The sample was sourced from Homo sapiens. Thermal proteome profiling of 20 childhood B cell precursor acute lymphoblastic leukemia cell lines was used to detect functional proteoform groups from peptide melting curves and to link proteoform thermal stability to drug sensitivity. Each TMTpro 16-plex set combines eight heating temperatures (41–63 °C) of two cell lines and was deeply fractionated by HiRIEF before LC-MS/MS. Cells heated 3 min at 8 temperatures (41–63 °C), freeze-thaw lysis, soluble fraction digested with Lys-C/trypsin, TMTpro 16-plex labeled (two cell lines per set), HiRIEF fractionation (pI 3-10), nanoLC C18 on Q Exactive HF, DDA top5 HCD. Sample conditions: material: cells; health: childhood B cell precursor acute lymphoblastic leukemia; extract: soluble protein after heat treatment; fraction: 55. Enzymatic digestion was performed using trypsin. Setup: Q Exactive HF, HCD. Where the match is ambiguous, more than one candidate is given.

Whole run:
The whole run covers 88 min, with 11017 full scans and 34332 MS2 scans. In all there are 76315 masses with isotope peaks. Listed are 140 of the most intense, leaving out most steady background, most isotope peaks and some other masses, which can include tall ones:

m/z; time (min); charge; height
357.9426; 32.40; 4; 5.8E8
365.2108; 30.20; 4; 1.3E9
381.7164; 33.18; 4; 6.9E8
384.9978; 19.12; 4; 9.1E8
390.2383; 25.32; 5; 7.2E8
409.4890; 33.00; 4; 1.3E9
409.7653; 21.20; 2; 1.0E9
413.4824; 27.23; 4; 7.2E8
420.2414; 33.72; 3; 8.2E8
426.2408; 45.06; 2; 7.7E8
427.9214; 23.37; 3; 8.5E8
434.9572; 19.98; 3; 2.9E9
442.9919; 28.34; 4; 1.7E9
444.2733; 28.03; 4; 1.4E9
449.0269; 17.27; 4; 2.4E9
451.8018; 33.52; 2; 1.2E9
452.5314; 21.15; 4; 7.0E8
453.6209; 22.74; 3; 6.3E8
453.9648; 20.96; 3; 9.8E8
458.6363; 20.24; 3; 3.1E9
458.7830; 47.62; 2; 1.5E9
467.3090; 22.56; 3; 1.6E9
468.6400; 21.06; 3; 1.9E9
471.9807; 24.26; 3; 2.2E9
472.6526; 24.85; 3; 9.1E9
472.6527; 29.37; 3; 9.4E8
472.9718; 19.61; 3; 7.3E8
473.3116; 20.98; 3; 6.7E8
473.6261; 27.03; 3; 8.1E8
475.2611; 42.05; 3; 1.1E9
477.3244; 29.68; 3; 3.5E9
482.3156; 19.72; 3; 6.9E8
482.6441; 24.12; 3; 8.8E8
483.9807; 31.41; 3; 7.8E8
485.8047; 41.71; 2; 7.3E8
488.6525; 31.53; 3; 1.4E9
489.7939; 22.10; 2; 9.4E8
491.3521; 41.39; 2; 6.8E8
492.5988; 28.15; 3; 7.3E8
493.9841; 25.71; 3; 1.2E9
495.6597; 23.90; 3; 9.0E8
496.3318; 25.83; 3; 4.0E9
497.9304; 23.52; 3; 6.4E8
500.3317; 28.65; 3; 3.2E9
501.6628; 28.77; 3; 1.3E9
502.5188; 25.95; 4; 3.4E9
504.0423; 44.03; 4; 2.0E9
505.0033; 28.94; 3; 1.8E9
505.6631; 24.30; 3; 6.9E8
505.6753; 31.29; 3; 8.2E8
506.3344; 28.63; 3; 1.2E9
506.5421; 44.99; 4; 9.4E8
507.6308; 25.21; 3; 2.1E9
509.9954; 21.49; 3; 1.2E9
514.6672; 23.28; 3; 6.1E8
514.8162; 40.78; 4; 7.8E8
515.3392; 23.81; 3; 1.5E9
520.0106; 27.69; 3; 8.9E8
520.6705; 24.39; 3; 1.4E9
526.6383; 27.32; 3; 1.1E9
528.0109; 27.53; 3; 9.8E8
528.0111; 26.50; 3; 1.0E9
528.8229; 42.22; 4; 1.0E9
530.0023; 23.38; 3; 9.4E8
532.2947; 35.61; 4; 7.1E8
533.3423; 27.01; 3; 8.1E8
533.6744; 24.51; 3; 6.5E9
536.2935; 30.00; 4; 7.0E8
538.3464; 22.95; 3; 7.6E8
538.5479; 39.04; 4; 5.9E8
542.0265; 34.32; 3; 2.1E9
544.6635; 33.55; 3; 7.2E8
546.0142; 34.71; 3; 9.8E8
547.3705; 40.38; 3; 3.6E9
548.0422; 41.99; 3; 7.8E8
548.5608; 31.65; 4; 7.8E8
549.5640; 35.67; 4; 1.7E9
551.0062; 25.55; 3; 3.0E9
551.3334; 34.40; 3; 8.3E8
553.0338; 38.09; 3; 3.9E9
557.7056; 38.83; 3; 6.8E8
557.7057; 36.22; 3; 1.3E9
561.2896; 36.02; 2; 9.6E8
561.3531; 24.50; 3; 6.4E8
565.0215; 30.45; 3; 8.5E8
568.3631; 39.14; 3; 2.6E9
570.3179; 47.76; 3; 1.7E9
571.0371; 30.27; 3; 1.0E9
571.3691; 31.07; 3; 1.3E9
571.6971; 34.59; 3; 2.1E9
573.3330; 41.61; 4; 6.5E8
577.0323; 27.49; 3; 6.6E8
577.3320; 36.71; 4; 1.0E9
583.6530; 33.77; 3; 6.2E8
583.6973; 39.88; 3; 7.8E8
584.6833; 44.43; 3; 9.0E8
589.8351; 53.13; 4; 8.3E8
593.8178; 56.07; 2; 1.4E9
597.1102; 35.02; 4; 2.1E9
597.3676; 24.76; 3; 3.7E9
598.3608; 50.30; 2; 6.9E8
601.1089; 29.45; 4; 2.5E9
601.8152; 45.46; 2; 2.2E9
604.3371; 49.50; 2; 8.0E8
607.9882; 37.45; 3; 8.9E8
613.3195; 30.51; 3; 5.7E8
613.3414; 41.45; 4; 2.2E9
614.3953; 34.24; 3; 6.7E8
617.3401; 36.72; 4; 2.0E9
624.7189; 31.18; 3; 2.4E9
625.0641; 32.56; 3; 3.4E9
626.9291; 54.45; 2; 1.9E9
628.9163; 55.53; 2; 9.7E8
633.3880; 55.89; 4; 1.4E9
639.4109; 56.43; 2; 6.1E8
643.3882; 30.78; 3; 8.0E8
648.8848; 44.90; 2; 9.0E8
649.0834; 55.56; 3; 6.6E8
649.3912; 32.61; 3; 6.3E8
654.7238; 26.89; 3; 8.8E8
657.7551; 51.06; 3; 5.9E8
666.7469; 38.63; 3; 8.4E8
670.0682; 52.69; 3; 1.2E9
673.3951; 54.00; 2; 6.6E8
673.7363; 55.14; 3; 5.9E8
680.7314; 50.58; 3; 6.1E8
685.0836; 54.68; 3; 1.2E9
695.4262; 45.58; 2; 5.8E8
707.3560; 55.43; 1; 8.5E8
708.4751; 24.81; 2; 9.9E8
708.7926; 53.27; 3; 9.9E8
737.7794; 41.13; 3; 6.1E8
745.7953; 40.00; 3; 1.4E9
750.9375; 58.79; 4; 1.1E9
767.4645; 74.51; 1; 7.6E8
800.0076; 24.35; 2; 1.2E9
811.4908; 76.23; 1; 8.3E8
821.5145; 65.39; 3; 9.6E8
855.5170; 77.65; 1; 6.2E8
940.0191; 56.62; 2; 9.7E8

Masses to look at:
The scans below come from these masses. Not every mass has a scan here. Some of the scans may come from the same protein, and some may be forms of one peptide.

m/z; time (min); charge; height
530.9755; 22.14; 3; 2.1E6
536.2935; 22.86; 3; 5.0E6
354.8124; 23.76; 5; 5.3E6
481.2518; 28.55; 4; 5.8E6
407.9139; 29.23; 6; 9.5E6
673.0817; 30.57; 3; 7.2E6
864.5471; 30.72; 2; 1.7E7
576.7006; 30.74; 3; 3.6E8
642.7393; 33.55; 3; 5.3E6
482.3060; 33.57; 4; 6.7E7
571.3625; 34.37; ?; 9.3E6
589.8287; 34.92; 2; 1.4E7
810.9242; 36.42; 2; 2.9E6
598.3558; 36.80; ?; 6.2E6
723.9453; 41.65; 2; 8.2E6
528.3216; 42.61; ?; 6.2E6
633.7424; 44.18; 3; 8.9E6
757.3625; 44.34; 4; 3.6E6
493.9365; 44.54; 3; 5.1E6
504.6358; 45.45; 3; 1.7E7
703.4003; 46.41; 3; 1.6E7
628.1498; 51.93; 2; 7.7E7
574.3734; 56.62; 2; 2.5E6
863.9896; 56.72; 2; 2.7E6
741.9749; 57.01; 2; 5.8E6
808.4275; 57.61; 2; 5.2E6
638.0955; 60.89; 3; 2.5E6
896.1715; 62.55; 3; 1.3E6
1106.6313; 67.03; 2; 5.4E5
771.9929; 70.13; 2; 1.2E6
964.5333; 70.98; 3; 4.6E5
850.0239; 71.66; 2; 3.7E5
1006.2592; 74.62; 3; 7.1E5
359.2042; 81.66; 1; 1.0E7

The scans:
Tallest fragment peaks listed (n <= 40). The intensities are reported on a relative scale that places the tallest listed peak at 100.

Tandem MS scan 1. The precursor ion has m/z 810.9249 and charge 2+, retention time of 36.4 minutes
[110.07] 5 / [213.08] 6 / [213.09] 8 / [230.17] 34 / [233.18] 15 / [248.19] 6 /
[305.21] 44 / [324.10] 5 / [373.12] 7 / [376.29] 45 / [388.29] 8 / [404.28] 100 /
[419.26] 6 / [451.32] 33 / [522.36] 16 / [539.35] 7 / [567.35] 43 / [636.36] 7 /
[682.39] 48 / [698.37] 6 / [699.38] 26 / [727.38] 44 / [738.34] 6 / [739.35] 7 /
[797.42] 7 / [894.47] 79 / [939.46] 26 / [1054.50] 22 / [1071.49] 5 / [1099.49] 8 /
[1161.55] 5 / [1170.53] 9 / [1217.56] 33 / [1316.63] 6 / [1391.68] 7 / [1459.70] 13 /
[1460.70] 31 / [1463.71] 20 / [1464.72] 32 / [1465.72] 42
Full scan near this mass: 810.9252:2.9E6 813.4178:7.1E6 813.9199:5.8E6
Peak labels:
451.32,y1
522.36,y2
682.39,y3
797.42,y4
894.47,y5
1054.50,y6
1217.56,y7
404.28,b1
567.35,b2
727.38,b3
939.46,b5
1099.49,b6
1170.53,b7
376.29,a1
539.35,a2
699.38,a3
1071.49,a6
213.09,internal-PD
324.10,internal-YC[+57.0215]
373.12,internal-C[+57.0215]PD
305.21,cleaved tag
ID: [+304.2071]-VYC[+57.0215]PDC[+57.0215]AK[+304.2071]
Certainty: 0.99
Source protein: Isoform 1 of Four and a half LIM domains protein 1 (FHL1, Q13642-1) (or a close relative)

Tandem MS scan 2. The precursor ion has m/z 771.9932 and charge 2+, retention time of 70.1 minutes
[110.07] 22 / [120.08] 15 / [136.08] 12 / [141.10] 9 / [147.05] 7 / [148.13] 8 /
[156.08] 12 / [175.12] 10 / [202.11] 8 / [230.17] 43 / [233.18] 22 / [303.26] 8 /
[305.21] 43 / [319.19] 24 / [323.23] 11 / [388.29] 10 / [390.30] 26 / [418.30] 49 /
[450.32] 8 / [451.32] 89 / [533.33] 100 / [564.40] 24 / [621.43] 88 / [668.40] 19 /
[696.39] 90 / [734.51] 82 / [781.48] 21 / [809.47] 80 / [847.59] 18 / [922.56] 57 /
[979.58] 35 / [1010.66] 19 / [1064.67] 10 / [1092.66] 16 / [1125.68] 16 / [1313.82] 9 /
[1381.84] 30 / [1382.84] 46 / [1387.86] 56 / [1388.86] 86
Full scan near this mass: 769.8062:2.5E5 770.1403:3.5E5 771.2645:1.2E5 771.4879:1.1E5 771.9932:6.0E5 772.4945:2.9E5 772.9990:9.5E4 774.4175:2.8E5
Peak labels:
451.32,y1
564.40,y2
621.43,y3
734.51,y4
847.59,y5
1010.66,y6
1125.68,y7
418.30,b1
533.33,b2
696.39,b3
809.47,b4
922.56,b5
979.58,b6
1092.66,b7
390.30,a1
668.40,a3
781.48,a4
1064.67,a7
136.08,imm. Y
305.21,cleaved tag
ID: [+304.2071]-LDYILGLK[+304.2071]
Certainty: 0.99
Source protein: Small ribosomal subunit protein uS4 (RPS9, P46781)

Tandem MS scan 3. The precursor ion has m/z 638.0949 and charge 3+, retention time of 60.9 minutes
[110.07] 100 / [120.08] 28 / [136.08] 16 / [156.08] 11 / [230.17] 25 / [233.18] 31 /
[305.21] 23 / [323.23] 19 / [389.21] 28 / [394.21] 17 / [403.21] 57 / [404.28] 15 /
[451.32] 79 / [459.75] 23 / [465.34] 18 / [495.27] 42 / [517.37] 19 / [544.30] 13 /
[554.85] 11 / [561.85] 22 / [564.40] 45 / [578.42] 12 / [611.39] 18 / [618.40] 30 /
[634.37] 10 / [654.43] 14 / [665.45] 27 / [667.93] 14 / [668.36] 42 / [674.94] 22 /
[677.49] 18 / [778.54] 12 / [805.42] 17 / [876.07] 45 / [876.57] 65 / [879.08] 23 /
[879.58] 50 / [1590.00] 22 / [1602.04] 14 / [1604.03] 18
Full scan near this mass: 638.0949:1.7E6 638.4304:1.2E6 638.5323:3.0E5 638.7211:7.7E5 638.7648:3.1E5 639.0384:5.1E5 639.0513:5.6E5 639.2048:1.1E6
Peak labels:
451.32,y1
564.40,y2
677.49,y3
561.85,b4++
618.40,b5++
674.94,b6++
305.21,cleaved tag
ID: [+304.2071]-K[+304.2071]LE[+14.0157]ELLIK[+304.2071]
Certainty: 0.45
Runners-up: [+304.2071]-K[+304.2071]LEE[+14.0157]LLIK[+304.2071] (confidence 0.45)
Localization is not certain.
Source protein: Transcription elongation factor SPT6 (SUPT6H, Q7KZ85)

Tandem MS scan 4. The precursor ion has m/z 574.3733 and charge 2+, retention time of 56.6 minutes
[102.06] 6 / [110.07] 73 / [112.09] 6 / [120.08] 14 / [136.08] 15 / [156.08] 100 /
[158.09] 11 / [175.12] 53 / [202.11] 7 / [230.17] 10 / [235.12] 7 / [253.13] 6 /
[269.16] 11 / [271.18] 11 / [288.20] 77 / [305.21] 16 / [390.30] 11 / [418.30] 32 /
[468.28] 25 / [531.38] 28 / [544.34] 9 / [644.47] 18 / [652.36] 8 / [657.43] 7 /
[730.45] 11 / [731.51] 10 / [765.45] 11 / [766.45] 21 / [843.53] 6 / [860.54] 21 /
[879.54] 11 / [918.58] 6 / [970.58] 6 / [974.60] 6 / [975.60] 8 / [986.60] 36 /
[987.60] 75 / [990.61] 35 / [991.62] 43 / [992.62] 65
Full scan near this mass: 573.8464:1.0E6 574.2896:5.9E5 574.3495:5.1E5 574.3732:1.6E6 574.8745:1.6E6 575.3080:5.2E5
Peak labels:
175.12,y1
288.20,y2
730.45,y6
418.30,b1
531.38,b2
644.47,b3
731.51,b4
860.54,b5
158.09,y1-NH3
271.18,y2-NH3
390.30,a1
102.06,imm. E
112.09,imm. R-NH3
305.21,cleaved tag
ID: [+304.2071]-LIISELR
Certainty: 0.90
Runners-up: [+304.2071]-ILTVELR (confidence 0.10)
Another sequence also explains some of the peaks.
Source protein: Proteasome activator complex subunit 3 (PSME3, P61289) (or a close relative)

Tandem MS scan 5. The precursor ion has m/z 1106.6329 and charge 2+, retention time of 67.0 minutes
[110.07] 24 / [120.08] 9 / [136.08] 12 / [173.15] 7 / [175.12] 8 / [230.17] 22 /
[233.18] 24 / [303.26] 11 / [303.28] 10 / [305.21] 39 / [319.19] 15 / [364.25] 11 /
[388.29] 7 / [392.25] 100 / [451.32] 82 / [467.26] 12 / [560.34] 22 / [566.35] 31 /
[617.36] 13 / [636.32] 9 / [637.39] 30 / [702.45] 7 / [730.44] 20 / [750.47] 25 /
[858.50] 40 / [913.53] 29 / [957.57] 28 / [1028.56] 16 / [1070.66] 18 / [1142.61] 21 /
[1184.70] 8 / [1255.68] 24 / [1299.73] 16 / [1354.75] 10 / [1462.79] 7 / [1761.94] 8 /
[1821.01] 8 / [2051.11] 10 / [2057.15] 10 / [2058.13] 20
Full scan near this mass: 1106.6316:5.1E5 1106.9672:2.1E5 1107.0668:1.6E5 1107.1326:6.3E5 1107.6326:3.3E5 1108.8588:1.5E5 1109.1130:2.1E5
Peak labels:
451.32,y1
566.35,y2
637.39,y3
750.47,y4
913.53,y5
1028.56,y6
1142.61,y7
1255.68,y8
1354.75,y9
1821.01,y14
392.25,b1
560.34,b3
617.36,b4
730.44,b5
858.50,b6
957.57,b7
1070.66,b8
1184.70,b9
1299.73,b10
1462.79,b11
1761.94,b14
364.25,a1
702.45,a5
467.26,internal-PAGLQ
136.08,imm. Y
305.21,cleaved tag
ID: [+304.2071]-SPAGLQVLNDYLADK[+304.2071]
Certainty: 0.99
Source protein: Elongation factor 1-beta (EEF1B2, P24534)

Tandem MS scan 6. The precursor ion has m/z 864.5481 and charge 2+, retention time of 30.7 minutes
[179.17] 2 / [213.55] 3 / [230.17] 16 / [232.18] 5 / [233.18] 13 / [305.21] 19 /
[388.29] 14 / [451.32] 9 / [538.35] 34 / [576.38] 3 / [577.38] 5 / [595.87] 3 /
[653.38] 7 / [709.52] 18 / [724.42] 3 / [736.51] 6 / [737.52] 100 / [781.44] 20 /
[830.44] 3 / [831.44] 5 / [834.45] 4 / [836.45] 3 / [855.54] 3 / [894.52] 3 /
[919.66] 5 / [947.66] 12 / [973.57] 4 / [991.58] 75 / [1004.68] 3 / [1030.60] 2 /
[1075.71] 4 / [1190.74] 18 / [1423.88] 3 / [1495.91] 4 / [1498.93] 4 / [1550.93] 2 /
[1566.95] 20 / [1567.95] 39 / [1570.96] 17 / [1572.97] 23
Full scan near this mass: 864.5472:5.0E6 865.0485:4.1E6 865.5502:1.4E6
Peak labels:
451.32,y1
538.35,y2
653.38,y3
724.42,y4
781.44,y5
894.52,y6
991.58,y7
737.52,b1
947.66,b3
1004.68,b4
1075.71,b5
1190.74,b6
595.87,b6++
973.57,y7-H2O
709.52,a1
919.66,a3
855.54,precursor-H2O++
305.21,cleaved tag
ID: [+304.2071]-K[+304.2071]PIGADSK[+304.2071]
Certainty: 0.99
Source protein: Isoform 1 of Four and a half LIM domains protein 1 (FHL1, Q13642-1) (or a close relative)

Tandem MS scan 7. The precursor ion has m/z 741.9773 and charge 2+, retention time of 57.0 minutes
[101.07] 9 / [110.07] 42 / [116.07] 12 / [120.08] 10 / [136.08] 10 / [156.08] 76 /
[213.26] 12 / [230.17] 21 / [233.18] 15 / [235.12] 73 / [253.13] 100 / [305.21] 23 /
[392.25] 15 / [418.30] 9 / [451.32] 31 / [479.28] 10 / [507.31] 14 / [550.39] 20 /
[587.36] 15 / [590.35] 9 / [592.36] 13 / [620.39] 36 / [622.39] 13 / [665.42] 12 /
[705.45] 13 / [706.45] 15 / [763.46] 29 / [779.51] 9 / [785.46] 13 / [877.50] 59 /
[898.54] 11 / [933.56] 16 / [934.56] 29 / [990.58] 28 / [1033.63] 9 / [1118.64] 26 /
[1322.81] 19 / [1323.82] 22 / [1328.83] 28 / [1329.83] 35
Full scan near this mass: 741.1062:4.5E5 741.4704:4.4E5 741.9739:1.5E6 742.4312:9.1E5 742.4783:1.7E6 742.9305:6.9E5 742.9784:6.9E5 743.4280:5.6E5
Peak labels:
451.32,y1
550.39,y2
665.42,y3
392.25,b1
479.28,b2
592.36,b3
705.45,b4
933.56,b6
305.21,cleaved tag
ID: [+304.2071]-SSILLDVK[+304.2071]
Certainty: 0.90
Source protein: Elongation factor 1-beta (EEF1B2, P24534) (or a close relative)

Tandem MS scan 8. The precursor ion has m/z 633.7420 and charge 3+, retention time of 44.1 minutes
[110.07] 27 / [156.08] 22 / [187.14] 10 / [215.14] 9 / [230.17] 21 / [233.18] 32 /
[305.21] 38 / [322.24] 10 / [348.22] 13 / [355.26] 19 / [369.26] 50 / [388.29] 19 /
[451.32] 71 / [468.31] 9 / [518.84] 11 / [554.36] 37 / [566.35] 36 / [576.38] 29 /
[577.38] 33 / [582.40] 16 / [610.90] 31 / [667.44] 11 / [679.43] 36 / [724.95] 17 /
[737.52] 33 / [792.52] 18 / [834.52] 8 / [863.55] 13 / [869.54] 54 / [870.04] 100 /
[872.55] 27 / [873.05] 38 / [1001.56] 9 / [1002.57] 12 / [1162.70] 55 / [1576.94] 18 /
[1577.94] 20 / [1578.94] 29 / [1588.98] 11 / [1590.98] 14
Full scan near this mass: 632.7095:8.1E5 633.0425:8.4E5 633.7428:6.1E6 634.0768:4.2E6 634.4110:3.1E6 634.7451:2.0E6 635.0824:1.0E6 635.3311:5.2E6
Peak labels:
451.32,y1
566.35,y2
679.43,y3
792.52,y4
1162.70,y8
737.52,b1
369.26,b1++
554.36,b5++
610.90,b6++
667.44,b7++
724.95,b8++
305.21,cleaved tag
ID: [+304.2071]-K[+304.2071]IEAGLIDK[+304.2071]
Certainty: 0.45
Runners-up: [+304.2071]-IK[+304.2071]EAGLIDK[+304.2071] (confidence 0.30); something else (confidence 0.25)
These differ by one swap of neighbours.

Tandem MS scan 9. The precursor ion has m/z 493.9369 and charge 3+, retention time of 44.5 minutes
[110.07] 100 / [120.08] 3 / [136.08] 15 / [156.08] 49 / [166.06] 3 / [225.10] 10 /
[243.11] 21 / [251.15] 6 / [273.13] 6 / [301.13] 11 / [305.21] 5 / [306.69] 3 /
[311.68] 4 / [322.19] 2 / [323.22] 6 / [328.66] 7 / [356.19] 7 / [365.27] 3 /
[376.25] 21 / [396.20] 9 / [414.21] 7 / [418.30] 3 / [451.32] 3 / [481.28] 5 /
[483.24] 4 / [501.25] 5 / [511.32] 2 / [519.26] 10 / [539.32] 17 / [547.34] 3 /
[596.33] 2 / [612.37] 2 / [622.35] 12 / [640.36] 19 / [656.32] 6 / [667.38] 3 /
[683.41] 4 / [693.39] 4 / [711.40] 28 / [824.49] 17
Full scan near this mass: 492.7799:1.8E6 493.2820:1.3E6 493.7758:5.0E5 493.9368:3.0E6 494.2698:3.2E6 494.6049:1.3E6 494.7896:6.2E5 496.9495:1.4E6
Peak labels:
156.08,y1
243.11,y2
356.19,y3
519.26,y4
656.32,y5
328.66,y5++
376.25,b1
539.32,b2
640.36,b3
711.40,b4
824.49,b5
481.28,b6++
225.10,y2-H2O
501.25,y4-H2O
622.35,b3-H2O
693.39,b4-H2O
511.32,a2
612.37,a3
683.41,a4
251.15,internal-LH
273.13,internal-HY-CO
301.13,internal-HY
322.19,internal-ALH
414.21,internal-LHY
110.07,imm. H
136.08,imm. Y
305.21,cleaved tag
ID: [+304.2071]-AYTALHYLSH
Certainty: 0.99
Source protein: Quinone oxidoreductase-like protein 1 (CRYZL1, O95825)

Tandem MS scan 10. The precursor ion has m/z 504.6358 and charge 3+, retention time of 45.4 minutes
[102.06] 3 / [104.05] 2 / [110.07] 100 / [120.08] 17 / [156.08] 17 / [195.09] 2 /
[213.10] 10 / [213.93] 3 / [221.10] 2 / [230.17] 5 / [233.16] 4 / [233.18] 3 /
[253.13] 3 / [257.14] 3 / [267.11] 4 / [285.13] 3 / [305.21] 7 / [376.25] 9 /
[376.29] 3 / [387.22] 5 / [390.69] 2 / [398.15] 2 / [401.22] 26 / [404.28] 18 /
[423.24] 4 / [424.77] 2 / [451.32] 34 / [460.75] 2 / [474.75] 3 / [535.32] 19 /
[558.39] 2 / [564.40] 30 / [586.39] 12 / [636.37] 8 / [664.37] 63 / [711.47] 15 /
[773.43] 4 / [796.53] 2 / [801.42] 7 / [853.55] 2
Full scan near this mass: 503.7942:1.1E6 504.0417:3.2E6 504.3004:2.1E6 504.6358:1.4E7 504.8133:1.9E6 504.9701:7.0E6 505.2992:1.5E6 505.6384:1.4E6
Peak labels:
451.32,y1
564.40,y2
711.47,y3
424.77,y4++
404.28,b1
535.32,b2
664.37,b3
801.42,b4
401.22,b4++
474.75,b5++
376.29,a1
636.37,a3
773.43,a4
257.14,internal-HF-CO
267.11,internal-EH
285.13,internal-HF
398.15,internal-MEH
102.06,imm. E
104.05,imm. M
110.07,imm. H
120.08,imm. F
305.21,cleaved tag
ID: [+304.2071]-VMEHFIK[+304.2071]
Certainty: 0.99
Source protein: Endoplasmic reticulum chaperone BiP (HSPA5, P11021)

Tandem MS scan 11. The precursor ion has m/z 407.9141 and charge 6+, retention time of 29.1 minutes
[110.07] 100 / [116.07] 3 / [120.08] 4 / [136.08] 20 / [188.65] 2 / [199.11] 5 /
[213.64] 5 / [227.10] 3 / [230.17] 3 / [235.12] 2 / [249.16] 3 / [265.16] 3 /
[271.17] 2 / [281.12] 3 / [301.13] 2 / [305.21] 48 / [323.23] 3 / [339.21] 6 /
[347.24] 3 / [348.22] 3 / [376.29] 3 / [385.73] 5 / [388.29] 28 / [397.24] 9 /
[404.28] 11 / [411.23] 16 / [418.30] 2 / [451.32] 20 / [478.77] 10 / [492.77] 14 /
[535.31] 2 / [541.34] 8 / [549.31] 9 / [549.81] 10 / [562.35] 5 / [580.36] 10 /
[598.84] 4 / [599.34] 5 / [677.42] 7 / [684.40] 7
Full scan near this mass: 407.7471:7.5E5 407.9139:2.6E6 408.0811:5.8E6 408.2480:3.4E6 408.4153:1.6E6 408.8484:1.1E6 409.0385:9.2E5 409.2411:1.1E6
Peak labels:
451.32,y1
580.36,y2
677.42,y3
339.21,y3++
404.28,b1
541.34,b2
271.17,b2++
684.40,b3
411.23,b4++
492.77,b5++
549.31,b6++
598.84,b7++
562.35,y2-H2O
376.29,a1
199.11,internal-PE-CO
227.10,internal-PE
281.12,internal-HE[+14.0157]
301.13,internal-HY
110.07,imm. H
136.08,imm. Y
305.21,cleaved tag
549.81,b6++ iso1
599.34,b7++ iso1
ID: [+304.2071]-VHE[+14.0157]HYLVHK[+304.2071]PEK[+304.2071]
Certainty: 0.90
Source protein: Quinone oxidoreductase-like protein 1 (CRYZL1, O95825)

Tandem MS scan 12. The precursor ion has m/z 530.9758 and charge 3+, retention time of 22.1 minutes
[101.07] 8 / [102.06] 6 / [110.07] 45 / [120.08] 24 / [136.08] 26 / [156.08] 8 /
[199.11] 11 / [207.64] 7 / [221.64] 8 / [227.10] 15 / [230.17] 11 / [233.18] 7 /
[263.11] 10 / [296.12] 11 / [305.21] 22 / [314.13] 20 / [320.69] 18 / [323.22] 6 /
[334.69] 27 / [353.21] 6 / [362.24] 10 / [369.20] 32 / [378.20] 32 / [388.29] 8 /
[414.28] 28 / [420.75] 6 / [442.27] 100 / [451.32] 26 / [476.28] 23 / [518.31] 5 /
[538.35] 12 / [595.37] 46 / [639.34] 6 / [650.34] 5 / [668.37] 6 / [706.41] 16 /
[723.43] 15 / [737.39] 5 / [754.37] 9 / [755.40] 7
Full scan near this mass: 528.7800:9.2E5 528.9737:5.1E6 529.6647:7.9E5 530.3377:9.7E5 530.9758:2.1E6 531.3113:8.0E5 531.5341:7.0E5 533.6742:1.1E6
Peak labels:
451.32,y1
538.35,y2
595.37,y3
723.43,y4
442.27,b1
221.64,b1++
668.37,b3
334.69,b3++
755.40,b4
378.20,b4++
706.41,y4-NH3
353.21,y4-H2O++
737.39,b4-H2O
369.20,b4-H2O++
414.28,a1
199.11,internal-PE-CO
227.10,internal-PE
296.12,internal-PES-H2O
314.13,internal-PES
101.07,imm. Q
102.06,imm. E
110.07,imm. H
305.21,cleaved tag
ID: [+304.2071]-HPESIQGSK[+304.2071]
Certainty: 0.99
Source protein: WASH complex subunit 2A (WASHC2A, Q641Q2) (or a close relative)

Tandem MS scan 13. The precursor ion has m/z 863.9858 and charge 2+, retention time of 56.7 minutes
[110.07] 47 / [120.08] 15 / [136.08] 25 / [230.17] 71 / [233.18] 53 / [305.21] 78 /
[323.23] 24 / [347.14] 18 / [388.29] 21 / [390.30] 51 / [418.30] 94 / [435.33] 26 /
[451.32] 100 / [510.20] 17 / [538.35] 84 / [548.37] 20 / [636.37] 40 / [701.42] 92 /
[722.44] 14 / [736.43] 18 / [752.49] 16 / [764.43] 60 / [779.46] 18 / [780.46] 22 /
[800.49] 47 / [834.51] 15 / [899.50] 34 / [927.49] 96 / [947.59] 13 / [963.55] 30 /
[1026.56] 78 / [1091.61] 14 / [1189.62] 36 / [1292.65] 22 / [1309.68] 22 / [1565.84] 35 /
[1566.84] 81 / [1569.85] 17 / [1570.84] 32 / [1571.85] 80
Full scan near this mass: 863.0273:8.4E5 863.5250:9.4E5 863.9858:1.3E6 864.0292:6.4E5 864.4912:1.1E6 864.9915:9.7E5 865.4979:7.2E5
Peak labels:
451.32,y1
538.35,y2
701.42,y3
800.49,y4
963.55,y5
1091.61,y6
1309.68,y7
418.30,b1
636.37,b2
764.43,b3
927.49,b4
1026.56,b5
1189.62,b6
1292.65,y7-NH3
390.30,a1
736.43,a3
899.50,a4
347.14,internal-W[+31.9898]Q
510.20,internal-W[+31.9898]QY
136.08,imm. Y
305.21,cleaved tag
ID: [+304.2071]-IW[+31.9898]QYVYSK[+304.2071]
Certainty: 0.90
Source protein: Alpha-centractin (ACTR1A, P61163) (or a close relative)

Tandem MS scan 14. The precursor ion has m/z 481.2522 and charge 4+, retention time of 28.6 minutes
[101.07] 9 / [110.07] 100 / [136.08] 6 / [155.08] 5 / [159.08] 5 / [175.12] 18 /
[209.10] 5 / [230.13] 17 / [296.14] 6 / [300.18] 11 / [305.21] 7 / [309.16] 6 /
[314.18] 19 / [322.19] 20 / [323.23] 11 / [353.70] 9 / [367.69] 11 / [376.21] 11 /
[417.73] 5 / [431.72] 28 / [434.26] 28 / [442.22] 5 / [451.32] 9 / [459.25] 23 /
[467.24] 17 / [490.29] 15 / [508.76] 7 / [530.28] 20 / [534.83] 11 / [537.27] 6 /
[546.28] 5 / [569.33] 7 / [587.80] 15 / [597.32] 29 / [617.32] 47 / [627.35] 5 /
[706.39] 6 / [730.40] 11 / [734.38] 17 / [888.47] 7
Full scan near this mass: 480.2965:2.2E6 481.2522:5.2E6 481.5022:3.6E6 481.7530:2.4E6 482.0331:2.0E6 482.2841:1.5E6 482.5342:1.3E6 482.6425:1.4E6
Peak labels:
175.12,y1
322.19,y2
459.25,y3
230.13,y3++
530.28,y4
617.32,y5
309.16,y5++
730.40,y6
888.47,y8
434.26,b1
597.32,b2
734.38,b3
367.69,b3++
431.72,b4++
467.24,b5++
546.28,b7++
442.22,y3-NH3
508.76,b6-H2O++
537.27,b7-H2O++
587.80,b8-H2O++
569.33,a2
706.39,a3
159.08,internal-TG
209.10,internal-AH
296.14,internal-SAH
101.07,imm. Q
110.07,imm. H
136.08,imm. Y
305.21,cleaved tag
ID: [+304.2071]-EYHQATGTLSAHFR
Certainty: 0.99
Source protein: Signal transducer and activator of transcription 5A (STAT5A, P42229) (or a close relative)

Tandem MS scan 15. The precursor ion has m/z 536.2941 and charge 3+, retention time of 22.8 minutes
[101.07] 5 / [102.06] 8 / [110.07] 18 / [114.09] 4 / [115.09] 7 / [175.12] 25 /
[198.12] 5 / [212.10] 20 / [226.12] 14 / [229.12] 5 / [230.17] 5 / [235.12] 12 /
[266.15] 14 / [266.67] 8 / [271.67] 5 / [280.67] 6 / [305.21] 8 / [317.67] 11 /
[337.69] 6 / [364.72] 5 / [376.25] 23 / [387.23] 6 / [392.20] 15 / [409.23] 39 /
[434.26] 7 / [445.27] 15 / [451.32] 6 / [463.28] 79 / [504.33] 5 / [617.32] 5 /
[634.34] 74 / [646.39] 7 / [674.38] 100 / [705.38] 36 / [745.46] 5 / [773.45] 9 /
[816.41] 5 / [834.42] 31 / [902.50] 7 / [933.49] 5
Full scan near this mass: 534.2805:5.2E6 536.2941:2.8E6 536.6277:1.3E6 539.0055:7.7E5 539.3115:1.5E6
Peak labels:
175.12,y1
409.23,y3
634.34,y5
317.67,y5++
705.38,y6
834.42,y7
933.49,y8
376.25,b1
463.28,b2
674.38,b4
773.45,b5
902.50,b6
392.20,y3-NH3
617.32,y5-NH3
816.41,y7-H2O
445.27,b2-H2O
646.39,a4
745.46,a5
198.12,internal-PQ-CO
212.10,internal-PN
226.12,internal-PQ
229.12,internal-VE
235.12,internal-PH
101.07,imm. Q
102.06,imm. E
110.07,imm. H
305.21,cleaved tag
ID: [+304.2071]-ASPNVEAPQPHR
Certainty: 0.99
Source protein: Lipopolysaccharide-responsive and beige-like anchor protein (LRBA, P50851)

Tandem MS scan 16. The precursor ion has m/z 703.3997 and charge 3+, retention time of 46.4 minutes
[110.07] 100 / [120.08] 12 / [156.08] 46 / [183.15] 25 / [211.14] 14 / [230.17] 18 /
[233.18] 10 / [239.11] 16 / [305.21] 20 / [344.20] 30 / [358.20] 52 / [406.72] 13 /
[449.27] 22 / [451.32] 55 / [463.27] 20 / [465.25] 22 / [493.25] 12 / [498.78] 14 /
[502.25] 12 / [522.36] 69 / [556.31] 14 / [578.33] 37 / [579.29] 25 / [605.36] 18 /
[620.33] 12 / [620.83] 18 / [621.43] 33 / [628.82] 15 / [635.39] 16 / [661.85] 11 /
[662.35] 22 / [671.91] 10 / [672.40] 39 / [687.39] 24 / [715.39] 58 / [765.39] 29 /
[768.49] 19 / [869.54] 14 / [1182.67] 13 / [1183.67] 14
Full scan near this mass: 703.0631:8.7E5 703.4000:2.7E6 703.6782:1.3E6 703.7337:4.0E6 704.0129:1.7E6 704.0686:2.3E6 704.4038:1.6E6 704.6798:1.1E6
Peak labels:
451.32,y1
522.36,y2
621.43,y3
768.49,y4
869.54,y5
1183.67,y8
465.25,b1
578.33,b2
715.39,b3
358.20,b3++
406.72,b4++
463.27,b5++
498.78,b6++
620.33,b8++
661.85,b9-H2O++
687.39,a3
183.15,internal-PL-CO
211.14,internal-PL
110.07,imm. H
120.08,imm. F
305.21,cleaved tag
620.83,b8++ iso1
ID: [+304.2071]-C[+57.0215]LHPLANETFVAK[+304.2071]
Certainty: 0.99
Source protein: Isoform 1 of Four and a half LIM domains protein 1 (FHL1, Q13642-1) (or a close relative)

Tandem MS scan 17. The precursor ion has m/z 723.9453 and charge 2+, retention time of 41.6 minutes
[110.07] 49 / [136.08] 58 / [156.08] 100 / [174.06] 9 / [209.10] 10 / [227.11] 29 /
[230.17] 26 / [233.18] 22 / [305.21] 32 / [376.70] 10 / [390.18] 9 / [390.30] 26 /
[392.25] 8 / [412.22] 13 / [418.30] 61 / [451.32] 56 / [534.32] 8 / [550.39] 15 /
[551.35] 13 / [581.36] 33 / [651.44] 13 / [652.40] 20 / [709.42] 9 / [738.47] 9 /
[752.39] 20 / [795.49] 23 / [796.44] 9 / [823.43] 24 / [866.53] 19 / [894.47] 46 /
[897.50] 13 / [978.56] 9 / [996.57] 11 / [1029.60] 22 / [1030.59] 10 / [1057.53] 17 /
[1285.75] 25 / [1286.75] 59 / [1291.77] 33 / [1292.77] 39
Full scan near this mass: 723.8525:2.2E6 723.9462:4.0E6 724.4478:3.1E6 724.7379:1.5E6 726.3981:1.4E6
Peak labels:
451.32,y1
550.39,y2
651.44,y3
738.47,y4
795.49,y5
866.53,y6
1029.60,y7
418.30,b1
581.36,b2
652.40,b3
709.42,b4
897.50,b6
996.57,b7
978.56,b7-H2O
390.30,a1
136.08,imm. Y
305.21,cleaved tag
ID: [+304.2071]-LYAGSTVK[+304.2071]
Certainty: 0.99
Source protein: Thioredoxin reductase 1, cytoplasmic (TXNRD1, Q16881)

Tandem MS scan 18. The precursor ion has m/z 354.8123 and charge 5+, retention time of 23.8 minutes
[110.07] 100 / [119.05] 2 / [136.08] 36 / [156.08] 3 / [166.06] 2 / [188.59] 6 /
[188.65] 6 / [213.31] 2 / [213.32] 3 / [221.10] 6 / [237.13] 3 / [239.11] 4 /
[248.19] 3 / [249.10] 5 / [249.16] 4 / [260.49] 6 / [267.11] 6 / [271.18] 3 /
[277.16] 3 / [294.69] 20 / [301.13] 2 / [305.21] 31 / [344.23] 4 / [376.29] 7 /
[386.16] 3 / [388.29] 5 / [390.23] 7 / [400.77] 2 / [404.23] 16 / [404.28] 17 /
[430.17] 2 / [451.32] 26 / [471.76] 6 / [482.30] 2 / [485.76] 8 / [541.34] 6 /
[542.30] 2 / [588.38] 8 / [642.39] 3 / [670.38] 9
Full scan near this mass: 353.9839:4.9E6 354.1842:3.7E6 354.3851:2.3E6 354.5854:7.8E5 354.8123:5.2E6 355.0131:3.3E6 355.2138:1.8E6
Compared with scan 11, this peptide measures about 672.42 Da lighter. Recurring here: that scan's b1, b2, b2++ and y1.
Peak labels:
451.32,y1
588.38,y2
294.69,y2++
344.23,y3++
400.77,y4++
482.30,y5++
404.28,b1
541.34,b2
271.18,b2++
670.38,b3
404.23,b4++
485.76,b5++
542.30,b6++
376.29,a1
642.39,a3
237.13,internal-VH
239.11,internal-HE-CO
249.10,internal-HE-H2O
249.16,internal-YL-CO
267.11,internal-HE
277.16,internal-YL
301.13,internal-HY
430.17,internal-EHY
110.07,imm. H
136.08,imm. Y
305.21,cleaved tag
ID: [+304.2071]-VHEHYLVHK[+304.2071]
Certainty: 0.99
Source protein: Quinone oxidoreductase-like protein 1 (CRYZL1, O95825)

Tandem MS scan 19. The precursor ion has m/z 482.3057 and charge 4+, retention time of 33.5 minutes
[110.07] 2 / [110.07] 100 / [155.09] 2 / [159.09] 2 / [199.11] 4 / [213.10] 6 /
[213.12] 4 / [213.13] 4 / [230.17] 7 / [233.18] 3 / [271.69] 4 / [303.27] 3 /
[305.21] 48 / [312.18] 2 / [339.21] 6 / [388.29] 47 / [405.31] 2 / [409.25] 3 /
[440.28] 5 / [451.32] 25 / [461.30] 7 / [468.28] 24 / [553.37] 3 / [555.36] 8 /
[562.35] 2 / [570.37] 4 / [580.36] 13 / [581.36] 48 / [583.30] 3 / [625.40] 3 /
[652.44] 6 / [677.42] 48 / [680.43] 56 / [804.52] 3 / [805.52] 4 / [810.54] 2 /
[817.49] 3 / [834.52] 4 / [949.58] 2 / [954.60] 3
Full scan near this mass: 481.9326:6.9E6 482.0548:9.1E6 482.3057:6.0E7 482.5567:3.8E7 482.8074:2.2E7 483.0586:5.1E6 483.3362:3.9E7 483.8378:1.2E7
Relative to scan 11, this peptide measures about 516.25 Da lighter. Recurring here: scan 11's y1, y2, y3 and y3++.
Peak labels:
451.32,y1
580.36,y2
677.42,y3
339.21,y3++
555.36,y4++
468.28,b1
581.36,b2
680.43,b3
817.49,b4
409.25,b4++
625.40,b5++
562.35,y2-H2O
440.28,a1
553.37,a2
652.44,a3
570.37,internal-HK[+304.2071]
110.07,imm. H
305.21,cleaved tag
ID: [+304.2071]-YLVHK[+304.2071]PEK[+304.2071]
Certainty: 0.99
Source protein: Quinone oxidoreductase-like protein 1 (CRYZL1, O95825)

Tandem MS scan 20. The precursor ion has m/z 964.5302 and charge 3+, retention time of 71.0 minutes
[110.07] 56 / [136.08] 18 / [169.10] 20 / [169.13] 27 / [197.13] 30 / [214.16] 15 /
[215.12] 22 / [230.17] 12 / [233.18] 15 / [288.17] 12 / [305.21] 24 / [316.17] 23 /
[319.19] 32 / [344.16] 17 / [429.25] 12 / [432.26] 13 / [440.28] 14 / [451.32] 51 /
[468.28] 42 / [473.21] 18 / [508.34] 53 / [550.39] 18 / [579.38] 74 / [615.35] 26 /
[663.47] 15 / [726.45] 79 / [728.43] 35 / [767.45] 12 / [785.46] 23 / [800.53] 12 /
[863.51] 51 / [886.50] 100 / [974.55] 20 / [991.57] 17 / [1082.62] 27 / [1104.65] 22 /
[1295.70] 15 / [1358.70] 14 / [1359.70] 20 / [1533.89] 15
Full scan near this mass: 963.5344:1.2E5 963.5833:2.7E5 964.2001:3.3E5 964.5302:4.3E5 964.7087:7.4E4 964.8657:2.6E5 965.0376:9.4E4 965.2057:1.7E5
Peak labels:
451.32,y1
508.34,y2
579.38,y3
726.45,y4
863.51,y5
432.26,y5++
991.57,y6
1104.65,y7
468.28,b1
615.35,b2
728.43,b3
785.46,b4
886.50,b5
1082.62,b7
1358.70,b9
974.55,y6-NH3
440.28,a1
169.10,internal-PA
169.13,internal-PV-CO
197.13,internal-PV
316.17,internal-PAF
344.16,internal-PVM[+15.9949]
429.25,internal-PAFI
473.21,internal-PVM[+15.9949]E
110.07,imm. H
136.08,imm. Y
305.21,cleaved tag
1359.70,b9 iso1
ID: [+304.2071]-YFLGTPVM[+15.9949]EPAFIIQHFAGK[+304.2071] via the M+1 peak
Certainty: 0.85
Runners-up: something else (confidence 0.15)
Source protein: Unconventional myosin-IXb (MYO9B, Q13459)

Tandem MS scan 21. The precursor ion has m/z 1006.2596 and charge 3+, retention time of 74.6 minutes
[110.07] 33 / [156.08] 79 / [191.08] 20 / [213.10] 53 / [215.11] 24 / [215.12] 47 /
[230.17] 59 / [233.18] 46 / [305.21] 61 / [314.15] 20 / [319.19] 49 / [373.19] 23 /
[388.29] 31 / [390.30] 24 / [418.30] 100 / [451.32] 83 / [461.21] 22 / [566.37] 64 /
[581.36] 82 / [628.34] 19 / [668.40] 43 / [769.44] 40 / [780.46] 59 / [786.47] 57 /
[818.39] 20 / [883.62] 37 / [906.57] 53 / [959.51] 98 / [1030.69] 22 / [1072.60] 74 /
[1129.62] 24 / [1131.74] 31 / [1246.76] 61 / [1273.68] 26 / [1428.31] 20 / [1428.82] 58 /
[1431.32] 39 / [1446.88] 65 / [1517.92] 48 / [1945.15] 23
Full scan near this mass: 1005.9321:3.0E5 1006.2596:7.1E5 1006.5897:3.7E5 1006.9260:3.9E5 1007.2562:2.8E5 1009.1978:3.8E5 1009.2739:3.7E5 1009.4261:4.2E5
Peak labels:
451.32,y1
883.62,y2
1030.69,y3
1131.74,y4
566.37,y4++
1246.76,y5
1446.88,y7
1517.92,y8
1945.15,y13
418.30,b1
581.36,b2
668.40,b3
769.44,b4
959.51,b5
1072.60,b6
1129.62,b7
1273.68,b9
390.30,a1
305.21,cleaved tag
ID: [+304.2071]-LYSTW[+3.9949]IGGSILASLDTFK[+304.2071]K[+304.2071]
Certainty: 0.90
Source protein: Alpha-centractin (ACTR1A, P61163) (or a close relative)

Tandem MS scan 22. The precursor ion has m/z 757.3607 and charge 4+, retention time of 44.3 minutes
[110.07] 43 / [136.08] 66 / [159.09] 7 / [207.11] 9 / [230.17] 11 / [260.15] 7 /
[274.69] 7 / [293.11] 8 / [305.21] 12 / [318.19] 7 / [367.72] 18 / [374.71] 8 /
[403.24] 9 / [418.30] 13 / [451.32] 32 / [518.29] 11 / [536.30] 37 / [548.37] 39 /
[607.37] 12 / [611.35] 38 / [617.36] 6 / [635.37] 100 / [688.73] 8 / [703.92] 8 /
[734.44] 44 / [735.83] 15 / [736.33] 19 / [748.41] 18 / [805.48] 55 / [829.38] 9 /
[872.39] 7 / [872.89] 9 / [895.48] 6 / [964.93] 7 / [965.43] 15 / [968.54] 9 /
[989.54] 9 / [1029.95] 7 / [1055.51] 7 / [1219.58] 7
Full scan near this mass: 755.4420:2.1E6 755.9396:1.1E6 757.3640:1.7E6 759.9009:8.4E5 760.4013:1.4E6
Peak labels:
451.32,y1
611.35,y2
748.41,y3
374.71,y3++
895.48,y4
1055.51,y5
735.83,y8++
872.39,y10++
964.93,y12++
536.30,b3
635.37,b4
734.44,b5
805.48,b6
968.54,b7
518.29,b3-H2O
617.36,b4-H2O
607.37,a4
293.11,internal-YE
110.07,imm. H
136.08,imm. Y
159.09,imm. W
305.21,cleaved tag
736.33,y8++ iso1
872.89,y10++ iso1
965.43,y12++ iso1
ID: [+304.2071]-GSSVVAYEGQSWHDYC[+57.0215]FHC[+57.0215]K[+304.2071] via the M+1 peak
Certainty: 0.70
Runners-up: [+304.2071]-GSSVVAYEGQ[+0.9840]SWHDYC[+57.0215]FHC[+57.0215]K[+304.2071] (confidence 0.20)
Deamidation and a 13C precursor both add about 1 Da.
Source protein: Isoform 1 of Four and a half LIM domains protein 1 (FHL1, Q13642-1) (or a close relative)

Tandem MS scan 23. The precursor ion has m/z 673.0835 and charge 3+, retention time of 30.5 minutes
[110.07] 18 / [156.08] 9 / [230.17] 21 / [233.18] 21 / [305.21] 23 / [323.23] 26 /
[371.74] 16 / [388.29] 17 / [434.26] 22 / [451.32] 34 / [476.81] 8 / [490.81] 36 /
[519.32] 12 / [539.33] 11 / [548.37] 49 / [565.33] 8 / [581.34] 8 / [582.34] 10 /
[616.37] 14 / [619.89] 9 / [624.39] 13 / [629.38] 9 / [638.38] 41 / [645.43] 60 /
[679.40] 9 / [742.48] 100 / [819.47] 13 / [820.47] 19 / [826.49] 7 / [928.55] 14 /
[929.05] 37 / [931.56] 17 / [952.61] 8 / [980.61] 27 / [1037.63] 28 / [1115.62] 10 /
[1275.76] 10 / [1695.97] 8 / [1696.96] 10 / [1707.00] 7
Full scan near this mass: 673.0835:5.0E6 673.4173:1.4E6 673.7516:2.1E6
Peak labels:
451.32,y1
548.37,y2
645.43,y3
742.48,y4
371.74,y4++
1037.63,y7
519.32,y7++
434.26,b1
980.61,b4
490.81,b4++
539.33,b5++
1275.76,b7
638.38,b7++
629.38,b7-H2O++
952.61,a4
305.21,cleaved tag
ID: [+304.2071]-EGGK[+304.2071]PPTPPPK[+304.2071]
Certainty: 0.99
Source protein: Pleckstrin homology domain-containing family O member 2 (PLEKHO2, Q8TD55)

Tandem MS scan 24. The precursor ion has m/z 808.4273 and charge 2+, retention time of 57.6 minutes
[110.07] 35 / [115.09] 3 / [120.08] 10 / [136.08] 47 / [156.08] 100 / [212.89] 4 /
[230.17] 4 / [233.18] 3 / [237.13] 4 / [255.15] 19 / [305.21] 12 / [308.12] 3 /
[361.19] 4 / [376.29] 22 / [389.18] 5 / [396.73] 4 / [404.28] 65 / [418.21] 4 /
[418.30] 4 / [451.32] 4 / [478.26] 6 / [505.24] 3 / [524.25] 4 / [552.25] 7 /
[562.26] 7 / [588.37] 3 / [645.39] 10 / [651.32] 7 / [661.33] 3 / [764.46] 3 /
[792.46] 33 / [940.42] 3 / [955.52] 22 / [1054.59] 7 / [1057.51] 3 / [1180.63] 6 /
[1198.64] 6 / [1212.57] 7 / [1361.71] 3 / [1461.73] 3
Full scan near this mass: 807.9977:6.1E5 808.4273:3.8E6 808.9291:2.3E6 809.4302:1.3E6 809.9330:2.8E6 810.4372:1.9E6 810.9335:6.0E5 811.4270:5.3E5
Peak labels:
156.08,y1
255.15,y2
418.21,y3
505.24,y4
562.26,y5
661.33,y6
1212.57,y11
404.28,b1
588.37,b3
645.39,b4
792.46,b5
955.52,b6
1054.59,b7
1198.64,b9
1361.71,b10
237.13,y2-H2O
1180.63,b9-H2O
376.29,a1
764.46,a5
308.12,internal-GSY
389.18,internal-PSGF
552.25,internal-PSGFY
651.32,internal-PSGFYV
110.07,imm. H
120.08,imm. F
136.08,imm. Y
305.21,cleaved tag
ID: [+304.2071]-VPSGFYVGSYVH
Certainty: 0.99
Source protein: Elongation factor Ts, mitochondrial (TSFM, P43897)

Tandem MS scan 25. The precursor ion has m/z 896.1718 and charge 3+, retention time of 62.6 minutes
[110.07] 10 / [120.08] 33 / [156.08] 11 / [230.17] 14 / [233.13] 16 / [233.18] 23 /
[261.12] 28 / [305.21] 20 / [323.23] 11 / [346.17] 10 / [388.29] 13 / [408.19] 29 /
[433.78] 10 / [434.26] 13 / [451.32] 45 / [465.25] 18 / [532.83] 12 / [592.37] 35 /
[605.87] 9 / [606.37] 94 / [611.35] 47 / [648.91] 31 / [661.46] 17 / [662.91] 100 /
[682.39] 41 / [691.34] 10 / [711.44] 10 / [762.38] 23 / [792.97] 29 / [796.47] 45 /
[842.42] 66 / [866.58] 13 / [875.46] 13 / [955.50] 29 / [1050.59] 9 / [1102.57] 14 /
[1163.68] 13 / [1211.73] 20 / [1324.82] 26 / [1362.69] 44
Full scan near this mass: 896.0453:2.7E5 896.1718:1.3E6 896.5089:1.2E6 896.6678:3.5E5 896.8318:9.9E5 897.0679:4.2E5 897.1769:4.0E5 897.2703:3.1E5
Peak labels:
451.32,y1
611.35,y2
682.39,y3
842.42,y4
955.50,y5
1102.57,y6
1362.69,y8
434.26,b1
433.78,b2++
532.83,b4++
1211.73,b5
606.37,b5++
1324.82,b6
662.91,b6++
711.44,b7++
792.97,b8++
233.13,internal-PY-CO
261.12,internal-PY
346.17,internal-PTF
408.19,internal-PYF
120.08,imm. F
305.21,cleaved tag
ID: [+304.2071]-EK[+304.2071]PTFIPYFIC[+57.0215]AC[+57.0215]K[+304.2071]
Certainty: 0.99
Source protein: Transcription elongation factor SPT6 (SUPT6H, Q7KZ85)

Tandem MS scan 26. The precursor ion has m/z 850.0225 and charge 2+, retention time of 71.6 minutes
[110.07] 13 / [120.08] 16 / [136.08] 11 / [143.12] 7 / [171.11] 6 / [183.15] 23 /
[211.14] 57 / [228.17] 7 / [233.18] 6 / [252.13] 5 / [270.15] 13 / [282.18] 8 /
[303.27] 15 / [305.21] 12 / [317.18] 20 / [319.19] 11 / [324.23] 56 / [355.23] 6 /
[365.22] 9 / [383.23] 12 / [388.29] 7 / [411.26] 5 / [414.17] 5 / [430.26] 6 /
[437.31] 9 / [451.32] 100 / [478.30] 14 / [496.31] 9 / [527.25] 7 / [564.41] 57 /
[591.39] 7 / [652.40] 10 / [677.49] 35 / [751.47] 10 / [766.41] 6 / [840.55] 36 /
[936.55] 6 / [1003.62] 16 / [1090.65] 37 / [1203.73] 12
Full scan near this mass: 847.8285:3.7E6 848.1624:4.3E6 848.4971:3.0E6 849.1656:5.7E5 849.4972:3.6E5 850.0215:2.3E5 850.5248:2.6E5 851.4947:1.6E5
Peak labels:
451.32,y1
564.41,y2
677.49,y3
840.55,y4
1003.62,y5
1090.65,y6
1203.73,y7
270.15,b3
383.23,b4
496.31,b5
252.13,b3-H2O
365.22,b4-H2O
478.30,b5-H2O
591.39,b6-H2O
355.23,a4
183.15,internal-PL-CO
211.14,internal-PL
282.18,internal-APL
324.23,internal-PLL
414.17,internal-SYY
437.31,internal-PLLL
527.25,internal-LSYY
136.08,imm. Y
305.21,cleaved tag
ID: TAPLLLSYYLIK[+304.2071]
Certainty: 0.99
Source protein: Nuclear pore complex protein Nup160 (NUP160, Q12769)

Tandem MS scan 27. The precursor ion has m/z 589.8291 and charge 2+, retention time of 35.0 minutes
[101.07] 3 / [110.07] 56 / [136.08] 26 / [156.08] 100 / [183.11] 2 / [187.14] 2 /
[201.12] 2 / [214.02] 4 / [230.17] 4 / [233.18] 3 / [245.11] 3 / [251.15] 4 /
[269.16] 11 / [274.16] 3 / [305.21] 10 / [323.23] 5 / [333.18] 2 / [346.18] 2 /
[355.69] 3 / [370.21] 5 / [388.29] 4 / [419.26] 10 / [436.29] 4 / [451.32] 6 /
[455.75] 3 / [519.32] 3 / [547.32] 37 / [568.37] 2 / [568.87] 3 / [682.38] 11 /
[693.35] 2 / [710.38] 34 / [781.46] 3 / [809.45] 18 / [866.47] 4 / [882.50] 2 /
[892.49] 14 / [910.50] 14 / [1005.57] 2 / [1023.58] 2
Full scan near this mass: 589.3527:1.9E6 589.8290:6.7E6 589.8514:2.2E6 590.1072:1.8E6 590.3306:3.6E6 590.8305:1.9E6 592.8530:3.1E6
Peak labels:
156.08,y1
269.16,y2
370.21,y3
419.26,b1
547.32,b2
710.38,b3
809.45,b4
910.50,b5
1023.58,b6
251.15,y2-H2O
693.35,b3-NH3
892.49,b5-H2O
1005.57,b6-H2O
682.38,a3
781.46,a4
882.50,a5
183.11,internal-VT-H2O
201.12,internal-VT
101.07,imm. Q
110.07,imm. H
136.08,imm. Y
305.21,cleaved tag
ID: [+304.2071]-NQYVTLH
Certainty: 0.99
Source protein: Proteasome activator complex subunit 3 (PSME3, P61289)

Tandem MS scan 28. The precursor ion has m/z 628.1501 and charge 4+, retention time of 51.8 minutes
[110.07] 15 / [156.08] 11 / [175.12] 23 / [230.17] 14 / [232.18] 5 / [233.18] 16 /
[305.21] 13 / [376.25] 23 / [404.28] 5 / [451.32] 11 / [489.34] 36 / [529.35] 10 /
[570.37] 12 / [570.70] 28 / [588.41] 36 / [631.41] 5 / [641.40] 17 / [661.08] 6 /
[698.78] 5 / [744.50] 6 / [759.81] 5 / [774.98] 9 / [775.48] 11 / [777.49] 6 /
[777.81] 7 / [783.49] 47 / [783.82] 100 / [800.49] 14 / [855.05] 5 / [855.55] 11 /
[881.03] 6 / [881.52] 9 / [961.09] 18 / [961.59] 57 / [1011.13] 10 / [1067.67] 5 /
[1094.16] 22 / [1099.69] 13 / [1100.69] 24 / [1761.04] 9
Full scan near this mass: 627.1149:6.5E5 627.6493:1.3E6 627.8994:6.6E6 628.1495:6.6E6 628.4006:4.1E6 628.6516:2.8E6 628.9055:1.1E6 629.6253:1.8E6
Peak labels:
175.12,y1
529.35,y4
855.05,y9++
570.37,y9+++
961.09,y11++
376.25,b1
489.34,b2
588.41,b3
800.49,b5
305.21,cleaved tag
570.70,y9+++ iso1
855.55,y9++ iso1
961.59,y11++ iso1
ID: [+304.2071]-ALVPDSVK[+304.2071]K[+304.2071]ELLQR via the M+1 peak
Certainty: 0.90
Source protein: Transcription and mRNA export factor ENY2 (ENY2, Q9NPA8)

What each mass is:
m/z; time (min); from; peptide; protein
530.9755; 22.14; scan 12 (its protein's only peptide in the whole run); [+304.2071]-HPESIQGSK[+304.2071]; WASHC2A (or a close relative) (rests on one peptide)
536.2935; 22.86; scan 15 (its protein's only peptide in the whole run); [+304.2071]-ASPNVEAPQPHR; LRBA (rests on one peptide)
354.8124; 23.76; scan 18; [+304.2071]-VHEHYLVHK[+304.2071]; CRYZL1
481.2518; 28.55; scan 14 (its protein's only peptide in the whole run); [+304.2071]-EYHQATGTLSAHFR; STAT5A (or a close relative) (rests on one peptide)
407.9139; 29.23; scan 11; [+304.2071]-VHE[+14.0157]HYLVHK[+304.2071]PEK[+304.2071]; CRYZL1
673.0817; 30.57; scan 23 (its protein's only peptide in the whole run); [+304.2071]-EGGK[+304.2071]PPTPPPK[+304.2071]; PLEKHO2 (rests on one peptide)
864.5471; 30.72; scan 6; [+304.2071]-K[+304.2071]PIGADSK[+304.2071]; FHL1 (or a close relative)
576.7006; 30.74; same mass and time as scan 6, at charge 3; [+304.2071]-K[+304.2071]PIGADSK[+304.2071]; FHL1 (or a close relative)
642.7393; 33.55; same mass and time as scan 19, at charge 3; [+304.2071]-YLVHK[+304.2071]PEK[+304.2071]; CRYZL1
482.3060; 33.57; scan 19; [+304.2071]-YLVHK[+304.2071]PEK[+304.2071]; CRYZL1
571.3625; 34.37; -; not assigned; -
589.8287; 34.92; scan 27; [+304.2071]-NQYVTLH; PSME3
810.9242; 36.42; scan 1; [+304.2071]-VYC[+57.0215]PDC[+57.0215]AK[+304.2071]; FHL1 (or a close relative)
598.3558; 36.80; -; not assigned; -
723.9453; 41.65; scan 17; [+304.2071]-LYAGSTVK[+304.2071]; TXNRD1
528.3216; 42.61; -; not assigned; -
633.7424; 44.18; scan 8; [+304.2071]-K[+304.2071]IEAGLIDK[+304.2071] (only a guess); -
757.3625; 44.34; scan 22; [+304.2071]-GSSVVAYEGQSWHDYC[+57.0215]FHC[+57.0215]K[+304.2071] via the M+1 peak (uncertain); FHL1 (or a close relative)
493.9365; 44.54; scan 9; [+304.2071]-AYTALHYLSH; CRYZL1
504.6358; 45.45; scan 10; [+304.2071]-VMEHFIK[+304.2071]; HSPA5
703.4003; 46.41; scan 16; [+304.2071]-C[+57.0215]LHPLANETFVAK[+304.2071]; FHL1 (or a close relative)
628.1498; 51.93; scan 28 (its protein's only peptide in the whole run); [+304.2071]-ALVPDSVK[+304.2071]K[+304.2071]ELLQR via the M+1 peak; ENY2 (rests on one peptide)
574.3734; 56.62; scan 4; [+304.2071]-LIISELR; PSME3 (or a close relative)
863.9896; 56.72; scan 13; [+304.2071]-IW[+31.9898]QYVYSK[+304.2071]; ACTR1A (or a close relative)
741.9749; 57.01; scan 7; [+304.2071]-SSILLDVK[+304.2071]; EEF1B2 (or a close relative)
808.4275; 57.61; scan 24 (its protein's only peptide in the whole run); [+304.2071]-VPSGFYVGSYVH; TSFM (rests on one peptide)
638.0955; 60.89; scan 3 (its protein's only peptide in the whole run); [+304.2071]-K[+304.2071]LE[+14.0157]ELLIK[+304.2071] (site uncertain); SUPT6H (rests on one peptide)
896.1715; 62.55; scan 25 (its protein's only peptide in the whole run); [+304.2071]-EK[+304.2071]PTFIPYFIC[+57.0215]AC[+57.0215]K[+304.2071]; SUPT6H (rests on one peptide)
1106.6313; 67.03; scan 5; [+304.2071]-SPAGLQVLNDYLADK[+304.2071]; EEF1B2
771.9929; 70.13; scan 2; [+304.2071]-LDYILGLK[+304.2071]; RPS9
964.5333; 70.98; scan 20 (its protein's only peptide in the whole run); [+304.2071]-YFLGTPVM[+15.9949]EPAFIIQHFAGK[+304.2071] via the M+1 peak; MYO9B (rests on one peptide)
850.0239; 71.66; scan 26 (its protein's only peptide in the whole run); TAPLLLSYYLIK[+304.2071]; NUP160 (rests on one peptide)
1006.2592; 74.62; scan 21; [+304.2071]-LYSTW[+3.9949]IGGSILASLDTFK[+304.2071]K[+304.2071]; ACTR1A (or a close relative)
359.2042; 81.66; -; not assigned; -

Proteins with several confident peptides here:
- Scans 1, 6, 16 and 22: 4 peptides of Isoform 1 of Four and a half LIM domains protein 1 (FHL1, Q13642-1). These scans cover residues 45-52, 71-83, 234-253 and 271-278 of its 280 residues. Each could also come from a close relative.
- Scans 3 and 25: 2 peptides of Transcription elongation factor SPT6 (SUPT6H, Q7KZ85). These scans cover residues 1442-1449 and 1453-1466 of its 1726 residues.
- Scans 4 and 27: 2 peptides of Proteasome activator complex subunit 3 (PSME3, P61289). These scans cover residues 219-232 of its 254 residues. 1 of the peptides could also come from a close relative.
- Scans 5 and 7: 2 peptides of Elongation factor 1-beta (EEF1B2, P24534). These scans cover residues 8-22 and 140-147 of its 225 residues. 1 of the peptides could also come from a close relative.
- Scans 9, 11, 18 and 19: 4 peptides of Quinone oxidoreductase-like protein 1 (CRYZL1, O95825). These scans cover residues 105-116 and 132-141 of its 349 residues.
- Scans 13 and 21: 2 peptides of Alpha-centractin (ACTR1A, P61163). These scans cover residues 89-96 and 337-355 of its 376 residues. Each could also come from a close relative.